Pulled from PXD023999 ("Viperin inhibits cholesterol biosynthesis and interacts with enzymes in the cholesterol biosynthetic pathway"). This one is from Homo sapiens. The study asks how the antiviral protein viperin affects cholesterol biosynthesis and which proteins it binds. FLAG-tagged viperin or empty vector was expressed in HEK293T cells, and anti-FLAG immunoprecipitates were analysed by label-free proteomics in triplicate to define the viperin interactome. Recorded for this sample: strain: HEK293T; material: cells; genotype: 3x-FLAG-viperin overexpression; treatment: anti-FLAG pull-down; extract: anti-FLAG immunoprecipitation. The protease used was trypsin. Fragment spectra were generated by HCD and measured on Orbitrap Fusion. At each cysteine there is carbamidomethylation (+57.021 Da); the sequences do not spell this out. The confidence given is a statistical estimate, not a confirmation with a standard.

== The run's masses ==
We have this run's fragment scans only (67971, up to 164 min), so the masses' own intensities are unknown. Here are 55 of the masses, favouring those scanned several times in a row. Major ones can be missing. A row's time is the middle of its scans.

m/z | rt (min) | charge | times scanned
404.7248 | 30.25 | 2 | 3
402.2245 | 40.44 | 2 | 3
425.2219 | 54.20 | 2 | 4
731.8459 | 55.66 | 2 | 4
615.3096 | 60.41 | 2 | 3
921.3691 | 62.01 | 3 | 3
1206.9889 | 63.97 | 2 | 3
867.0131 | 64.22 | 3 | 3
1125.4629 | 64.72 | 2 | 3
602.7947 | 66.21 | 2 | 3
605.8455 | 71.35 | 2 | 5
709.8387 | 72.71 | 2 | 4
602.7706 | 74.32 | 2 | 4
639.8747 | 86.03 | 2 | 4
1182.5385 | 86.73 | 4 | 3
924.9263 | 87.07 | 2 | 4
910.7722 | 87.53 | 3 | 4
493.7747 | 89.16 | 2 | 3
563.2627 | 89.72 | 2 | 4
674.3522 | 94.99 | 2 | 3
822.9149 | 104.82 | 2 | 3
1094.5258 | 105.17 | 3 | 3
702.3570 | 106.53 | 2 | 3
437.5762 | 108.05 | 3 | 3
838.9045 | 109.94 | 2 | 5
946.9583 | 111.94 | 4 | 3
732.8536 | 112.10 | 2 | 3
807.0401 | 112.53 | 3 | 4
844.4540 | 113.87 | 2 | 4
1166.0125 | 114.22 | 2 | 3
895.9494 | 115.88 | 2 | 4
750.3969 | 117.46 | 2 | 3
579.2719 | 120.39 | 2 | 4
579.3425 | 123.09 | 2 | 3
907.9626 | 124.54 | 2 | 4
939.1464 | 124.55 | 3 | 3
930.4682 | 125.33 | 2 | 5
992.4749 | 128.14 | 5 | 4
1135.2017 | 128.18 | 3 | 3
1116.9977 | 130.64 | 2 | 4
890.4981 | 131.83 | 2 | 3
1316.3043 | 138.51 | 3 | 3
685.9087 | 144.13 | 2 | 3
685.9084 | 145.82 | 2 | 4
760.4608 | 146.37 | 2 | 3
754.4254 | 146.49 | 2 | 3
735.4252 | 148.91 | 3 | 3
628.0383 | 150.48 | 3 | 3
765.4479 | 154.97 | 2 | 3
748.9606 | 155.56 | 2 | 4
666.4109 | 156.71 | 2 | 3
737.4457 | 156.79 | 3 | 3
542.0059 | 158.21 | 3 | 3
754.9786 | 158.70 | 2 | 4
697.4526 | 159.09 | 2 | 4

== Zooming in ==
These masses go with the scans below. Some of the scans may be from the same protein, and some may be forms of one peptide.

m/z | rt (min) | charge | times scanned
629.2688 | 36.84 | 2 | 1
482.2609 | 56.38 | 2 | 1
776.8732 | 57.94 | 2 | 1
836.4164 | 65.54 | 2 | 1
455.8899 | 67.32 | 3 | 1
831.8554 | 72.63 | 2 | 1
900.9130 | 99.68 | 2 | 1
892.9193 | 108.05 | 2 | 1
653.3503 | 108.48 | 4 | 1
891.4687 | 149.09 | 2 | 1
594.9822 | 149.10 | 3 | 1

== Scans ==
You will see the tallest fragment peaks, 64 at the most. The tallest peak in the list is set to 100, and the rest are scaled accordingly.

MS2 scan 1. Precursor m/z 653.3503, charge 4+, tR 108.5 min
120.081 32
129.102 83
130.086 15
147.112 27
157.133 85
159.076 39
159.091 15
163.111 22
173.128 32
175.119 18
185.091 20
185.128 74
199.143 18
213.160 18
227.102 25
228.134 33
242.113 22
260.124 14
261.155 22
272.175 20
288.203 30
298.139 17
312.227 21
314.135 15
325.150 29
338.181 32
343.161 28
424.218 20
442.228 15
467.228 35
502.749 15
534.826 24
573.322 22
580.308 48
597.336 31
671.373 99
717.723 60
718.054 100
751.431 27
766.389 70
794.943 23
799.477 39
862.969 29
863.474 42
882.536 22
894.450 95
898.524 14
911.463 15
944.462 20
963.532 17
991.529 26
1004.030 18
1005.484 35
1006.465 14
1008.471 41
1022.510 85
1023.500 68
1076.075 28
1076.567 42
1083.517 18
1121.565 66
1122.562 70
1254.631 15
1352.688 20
Putative peptide: TGTTVPESIHSFIGDGLVKPEALNK (very likely, 90%)
From: Serine/threonine-protein kinase mTOR (MTOR, P42345)
Peaks accounted for:
147.112  y(1)
261.155  y(2)
671.373  y(6)
799.477  y(7)
898.524  y(8)
534.826  y(10)++
862.969  y(16)++
1076.075  y(20)++
717.723  y(20)+++
159.076  b(2)
260.124  b(3)
1023.500  b(10)
129.102  y(1)-H2O
130.086  y(1)-NH3
242.113  b(3)-H2O
343.161  b(4)-H2O
442.228  b(5)-H2O
1005.484  b(10)-H2O
1352.688  b(13)-H2O
298.139  int. PEA
314.135  int. PES
120.081  imm F
718.054  y(20)+++ iso1
863.474  y(16)++ iso1
1076.567  y(20)++ iso1
Apparently also in the isolation window: AIVQQWLEYR (2+, m/z 653.35): y(1) 175.119, b(2) 185.128, y(2) 338.181, y(3) 467.228, y(4) 580.308, y(5) 766.389, y(6) 894.450, y(7) 1022.510, y(8) 1121.565

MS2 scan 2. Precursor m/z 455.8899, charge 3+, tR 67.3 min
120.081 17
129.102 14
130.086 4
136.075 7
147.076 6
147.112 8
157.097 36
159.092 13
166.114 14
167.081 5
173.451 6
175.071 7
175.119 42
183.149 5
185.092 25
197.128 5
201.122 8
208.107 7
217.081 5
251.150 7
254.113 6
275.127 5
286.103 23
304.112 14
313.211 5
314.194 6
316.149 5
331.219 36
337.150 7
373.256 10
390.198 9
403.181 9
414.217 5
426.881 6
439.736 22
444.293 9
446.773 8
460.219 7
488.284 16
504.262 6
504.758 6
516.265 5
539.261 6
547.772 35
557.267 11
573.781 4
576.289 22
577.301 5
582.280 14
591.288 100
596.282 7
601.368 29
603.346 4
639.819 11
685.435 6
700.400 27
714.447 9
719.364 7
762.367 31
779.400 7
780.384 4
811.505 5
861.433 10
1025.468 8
Putative peptide: SPSSEVWFDRR (near certain, 99%)
From: Serine/threonine-protein kinase mTOR (MTOR, P42345)
Peaks accounted for:
175.119  y(1)
331.219  y(2)
166.114  y(2)++
779.400  y(5)
390.198  y(5)++
439.736  y(6)++
504.262  y(7)++
547.772  y(8)++
591.288  y(9)++
639.819  y(10)++
426.881  y(10)+++
185.092  b(2)
596.282  b(10)++
313.211  y(2)-H2O
314.194  y(2)-NH3
576.289  y(4)-NH3
762.367  y(5)-NH3
861.433  y(6)-NH3
539.261  y(8)-NH3++
582.280  y(9)-H2O++
167.081  b(2)-H2O
254.113  b(3)-H2O
157.097  a(2)
147.076  int. SS-CO
175.071  int. SS
217.081  int. SE
286.103  int. SSE-H2O
304.112  int. SSE
316.149  int. SEV
403.181  int. SSEV
120.081  imm F
159.092  imm W

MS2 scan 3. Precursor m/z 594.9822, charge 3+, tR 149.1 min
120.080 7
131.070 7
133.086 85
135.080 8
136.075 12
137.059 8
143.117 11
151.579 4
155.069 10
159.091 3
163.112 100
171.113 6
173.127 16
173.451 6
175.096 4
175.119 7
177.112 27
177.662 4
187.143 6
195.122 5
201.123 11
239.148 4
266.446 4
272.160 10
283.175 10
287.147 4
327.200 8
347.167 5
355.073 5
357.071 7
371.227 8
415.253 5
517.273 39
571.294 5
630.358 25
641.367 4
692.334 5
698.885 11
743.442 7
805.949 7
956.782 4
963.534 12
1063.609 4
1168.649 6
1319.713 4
Putative peptide: SLAVMSMVGYILGLGDR at M+1 (near certain, 99%)
From: Serine/threonine-protein kinase mTOR (MTOR, P42345)
Peaks accounted for:
175.119  y(1)
347.167  y(3)
517.273  y(5)
630.358  y(6)
743.442  y(7)
963.534  y(9)
201.123  b(2)
272.160  b(3)
371.227  b(4)
571.294  b(6)-H2O
173.127  a(2)
136.075  imm Y

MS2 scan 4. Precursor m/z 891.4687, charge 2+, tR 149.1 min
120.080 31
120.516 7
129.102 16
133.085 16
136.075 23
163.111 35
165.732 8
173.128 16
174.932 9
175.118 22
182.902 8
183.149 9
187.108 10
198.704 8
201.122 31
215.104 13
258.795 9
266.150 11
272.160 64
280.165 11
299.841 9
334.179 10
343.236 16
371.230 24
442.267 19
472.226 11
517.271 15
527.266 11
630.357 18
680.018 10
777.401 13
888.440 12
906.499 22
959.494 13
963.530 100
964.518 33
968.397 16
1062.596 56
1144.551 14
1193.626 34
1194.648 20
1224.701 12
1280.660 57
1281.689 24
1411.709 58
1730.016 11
Putative peptide: SLAVMSMVGYILGLGDR (near certain, 99%)
From: Serine/threonine-protein kinase mTOR (MTOR, P42345)
Peaks accounted for:
175.118  y(1)
517.271  y(5)
630.357  y(6)
906.499  y(8)
963.530  y(9)
1062.596  y(10)
1193.626  y(11)
1280.660  y(12)
1411.709  y(13)
201.122  b(2)
272.160  b(3)
371.230  b(4)
173.128  a(2)
343.236  a(4)
136.075  imm Y

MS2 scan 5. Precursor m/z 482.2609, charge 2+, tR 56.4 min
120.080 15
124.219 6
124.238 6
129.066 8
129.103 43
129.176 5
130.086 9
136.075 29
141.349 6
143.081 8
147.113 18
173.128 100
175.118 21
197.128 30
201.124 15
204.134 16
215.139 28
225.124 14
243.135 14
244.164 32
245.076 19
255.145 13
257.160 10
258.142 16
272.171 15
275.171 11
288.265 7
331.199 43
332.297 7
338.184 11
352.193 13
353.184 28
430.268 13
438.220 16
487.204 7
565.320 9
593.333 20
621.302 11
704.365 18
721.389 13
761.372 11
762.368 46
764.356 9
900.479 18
Putative peptide: ELQYVSPK (near certain, 99%)
From: Serine/threonine-protein kinase mTOR (MTOR, P42345)
Peaks accounted for:
147.113  y(1)
244.164  y(2)
331.199  y(3)
430.268  y(4)
593.333  y(5)
721.389  y(6)
243.135  b(2)
129.103  y(1)-H2O
130.086  y(1)-NH3
704.365  y(6)-NH3
352.193  y(6)-H2O++
225.124  b(2)-H2O
353.184  b(3)-H2O
215.139  a(2)
136.075  imm Y

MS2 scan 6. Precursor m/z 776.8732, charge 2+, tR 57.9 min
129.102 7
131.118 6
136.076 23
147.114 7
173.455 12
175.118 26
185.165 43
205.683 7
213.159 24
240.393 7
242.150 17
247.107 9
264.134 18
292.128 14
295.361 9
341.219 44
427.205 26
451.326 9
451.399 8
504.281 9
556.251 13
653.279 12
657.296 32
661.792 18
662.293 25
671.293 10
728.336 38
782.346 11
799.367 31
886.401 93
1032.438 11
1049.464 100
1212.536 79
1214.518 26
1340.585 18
Putative peptide: VLQYYSAATEHDR (near certain, 99%)
From: Serine/threonine-protein kinase mTOR (MTOR, P42345)
Peaks accounted for:
175.118  y(1)
427.205  y(3)
556.251  y(4)
657.296  y(5)
728.336  y(6)
799.367  y(7)
886.401  y(8)
1049.464  y(9)
1212.536  y(10)
1340.585  y(11)
213.159  b(2)
341.219  b(3)
504.281  b(4)
782.346  y(7)-NH3
1032.438  y(9)-NH3
661.792  y(11)-H2O++
662.293  y(11)-NH3++
185.165  a(2)
242.150  int. LQ
264.134  int. QY-CO
292.128  int. QY
136.076  imm Y

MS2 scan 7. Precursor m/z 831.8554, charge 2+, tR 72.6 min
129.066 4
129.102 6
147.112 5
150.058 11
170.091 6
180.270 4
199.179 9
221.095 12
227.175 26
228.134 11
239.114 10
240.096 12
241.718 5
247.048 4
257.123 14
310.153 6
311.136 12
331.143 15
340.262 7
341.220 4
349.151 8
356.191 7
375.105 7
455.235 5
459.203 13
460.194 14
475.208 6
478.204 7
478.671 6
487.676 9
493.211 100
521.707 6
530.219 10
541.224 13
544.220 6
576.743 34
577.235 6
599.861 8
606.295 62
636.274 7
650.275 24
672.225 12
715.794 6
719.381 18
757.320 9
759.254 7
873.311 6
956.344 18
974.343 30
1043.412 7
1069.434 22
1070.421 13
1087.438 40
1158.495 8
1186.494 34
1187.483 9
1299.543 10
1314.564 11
Putative peptide: NMCEHSNTLVQQAM (near certain, 99%)
From: Serine/threonine-protein kinase mTOR (MTOR, P42345)
Peaks accounted for:
150.058  y(1)
221.095  y(2)
349.151  y(3)
672.225  b(5)
759.254  b(6)
873.311  b(7)
974.343  b(8)
487.676  b(8)++
1087.438  b(9)
544.220  b(9)++
1186.494  b(10)
1314.564  b(11)
757.320  b(13)++
331.143  y(3)-H2O
459.203  y(4)-H2O
460.194  y(4)-NH3
956.344  b(8)-H2O
478.671  b(8)-H2O++
1069.434  b(9)-H2O
1070.421  b(9)-NH3
1158.495  a(10)
341.220  int. LVQ
356.191  int. VQQ

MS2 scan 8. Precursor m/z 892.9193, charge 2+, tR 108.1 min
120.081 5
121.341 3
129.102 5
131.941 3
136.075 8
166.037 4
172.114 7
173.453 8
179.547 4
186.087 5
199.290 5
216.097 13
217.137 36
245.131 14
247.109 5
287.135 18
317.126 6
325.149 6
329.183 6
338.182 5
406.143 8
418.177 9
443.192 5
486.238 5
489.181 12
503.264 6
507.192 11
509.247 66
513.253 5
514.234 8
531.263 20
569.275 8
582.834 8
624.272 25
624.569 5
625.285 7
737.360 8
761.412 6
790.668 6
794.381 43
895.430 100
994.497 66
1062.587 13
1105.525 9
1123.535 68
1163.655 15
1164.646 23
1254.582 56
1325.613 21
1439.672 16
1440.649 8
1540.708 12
Putative peptide: MLTNAMEVTGLDGNYR (near certain, 99%)
From: Serine/threonine-protein kinase mTOR (MTOR, P42345)
Peaks accounted for:
338.182  y(2)
509.247  y(4)
624.272  y(5)
737.360  y(6)
794.381  y(7)
895.430  y(8)
994.497  y(9)
1123.535  y(10)
1254.582  y(11)
1325.613  y(12)
1439.672  y(13)
1540.708  y(14)
245.131  b(2)
531.263  b(5)
1105.525  y(10)-H2O
443.192  b(4)-NH3
513.253  b(5)-H2O
514.234  b(5)-NH3
217.137  a(2)
503.264  a(5)
186.087  int. NA
216.097  int. TN
287.135  int. TNA
317.126  int. NAM
329.183  int. LTN
418.177  int. TNAM
136.075  imm Y

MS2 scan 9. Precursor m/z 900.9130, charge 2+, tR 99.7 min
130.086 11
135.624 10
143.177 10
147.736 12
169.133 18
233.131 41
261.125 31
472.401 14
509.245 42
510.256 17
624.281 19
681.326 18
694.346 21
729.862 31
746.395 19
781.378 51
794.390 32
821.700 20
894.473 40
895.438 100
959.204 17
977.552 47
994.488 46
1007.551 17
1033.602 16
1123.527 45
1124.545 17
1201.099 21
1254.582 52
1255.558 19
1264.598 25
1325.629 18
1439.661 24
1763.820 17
Compared with scan 8, the neutral mass is about 15.99 Da heavier. The peaks in common include scan 8's y(5), y(7), y(8), y(9), y(10), y(11), y(12) and y(13). Shifted by that mass: that scan's b(2) to 261.125.
Putative peptide: M[+15.9949]LTNAMEVTGLDGNYR (near certain, 99%)
From: Serine/threonine-protein kinase mTOR (MTOR, P42345)
Peaks accounted for:
509.245  y(4)
624.281  y(5)
794.390  y(7)
895.438  y(8)
994.488  y(9)
1123.527  y(10)
1254.582  y(11)
1325.629  y(12)
1439.661  y(13)
261.125  b(2)
233.131  a(2)

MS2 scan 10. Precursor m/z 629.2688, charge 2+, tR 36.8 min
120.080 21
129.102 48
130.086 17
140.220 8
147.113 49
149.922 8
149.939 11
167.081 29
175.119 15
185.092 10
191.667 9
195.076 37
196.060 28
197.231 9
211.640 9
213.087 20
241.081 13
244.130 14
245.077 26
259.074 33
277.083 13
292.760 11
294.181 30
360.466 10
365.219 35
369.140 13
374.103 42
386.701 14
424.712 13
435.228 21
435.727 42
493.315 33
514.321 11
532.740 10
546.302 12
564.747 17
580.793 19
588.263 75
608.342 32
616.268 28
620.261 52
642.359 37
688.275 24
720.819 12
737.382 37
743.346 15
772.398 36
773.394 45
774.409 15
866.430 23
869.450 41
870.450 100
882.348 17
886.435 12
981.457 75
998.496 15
Putative peptide: EM[+15.9949]DEEDKAFK (near certain, 99%)
From: Translation machinery-associated protein 7 (TMA7, Q9Y2S6)
Peaks accounted for:
147.113  y(1)
294.181  y(2)
365.219  y(3)
493.315  y(4)
608.342  y(5)
737.382  y(6)
866.430  y(7)
981.457  y(8)
564.747  y(9)++
277.083  b(2)
129.102  y(1)-H2O
130.086  y(1)-NH3
424.712  y(7)-H2O++
213.087  b(2)-CH4SO
259.074  b(2)-H2O
374.103  b(3)-H2O
620.261  prec-H2O++
120.080  imm F

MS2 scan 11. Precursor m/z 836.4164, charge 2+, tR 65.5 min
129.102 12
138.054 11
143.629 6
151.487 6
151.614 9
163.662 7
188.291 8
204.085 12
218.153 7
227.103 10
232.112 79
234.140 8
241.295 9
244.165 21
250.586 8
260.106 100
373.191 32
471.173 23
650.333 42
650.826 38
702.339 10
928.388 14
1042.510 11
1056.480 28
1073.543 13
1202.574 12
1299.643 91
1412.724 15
Putative peptide: CVLPEEDSGELAKPK (very likely, 90%)
From: Serine-threonine kinase receptor-associated protein (STRAP, Q9Y3F4)
Peaks accounted for:
244.165  y(2)
1073.543  y(10)
1202.574  y(11)
1299.643  y(12)
650.333  y(12)++
1412.724  y(13)
260.106  b(2)
373.191  b(3)
129.102  y(1)-H2O
232.112  a(2)
227.103  int. PE
471.173  int. PEED

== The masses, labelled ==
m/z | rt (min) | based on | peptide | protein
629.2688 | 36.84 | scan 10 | EM[+15.9949]DEEDKAFK | TMA7
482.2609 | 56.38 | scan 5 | ELQYVSPK | MTOR
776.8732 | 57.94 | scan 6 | VLQYYSAATEHDR | MTOR
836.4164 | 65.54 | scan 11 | CVLPEEDSGELAKPK | STRAP
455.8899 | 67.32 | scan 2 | SPSSEVWFDRR | MTOR
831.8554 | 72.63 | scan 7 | NMCEHSNTLVQQAM | MTOR
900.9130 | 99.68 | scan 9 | M[+15.9949]LTNAMEVTGLDGNYR | MTOR
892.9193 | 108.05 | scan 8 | MLTNAMEVTGLDGNYR | MTOR
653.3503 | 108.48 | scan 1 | TGTTVPESIHSFIGDGLVKPEALNK | MTOR
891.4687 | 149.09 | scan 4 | SLAVMSMVGYILGLGDR | MTOR
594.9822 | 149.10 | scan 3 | SLAVMSMVGYILGLGDR at M+1 | MTOR

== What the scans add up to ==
- Scans 1, 2, 3, 4, 5, 6, 7, 8 and 9: 7 peptides of Serine/threonine-protein kinase mTOR (MTOR, P42345). These scans cover residues 1772-1784, 1997-2010, 2122-2129, 2307-2317, 2323-2339, 2382-2397 and 2471-2495 of its 2549 residues.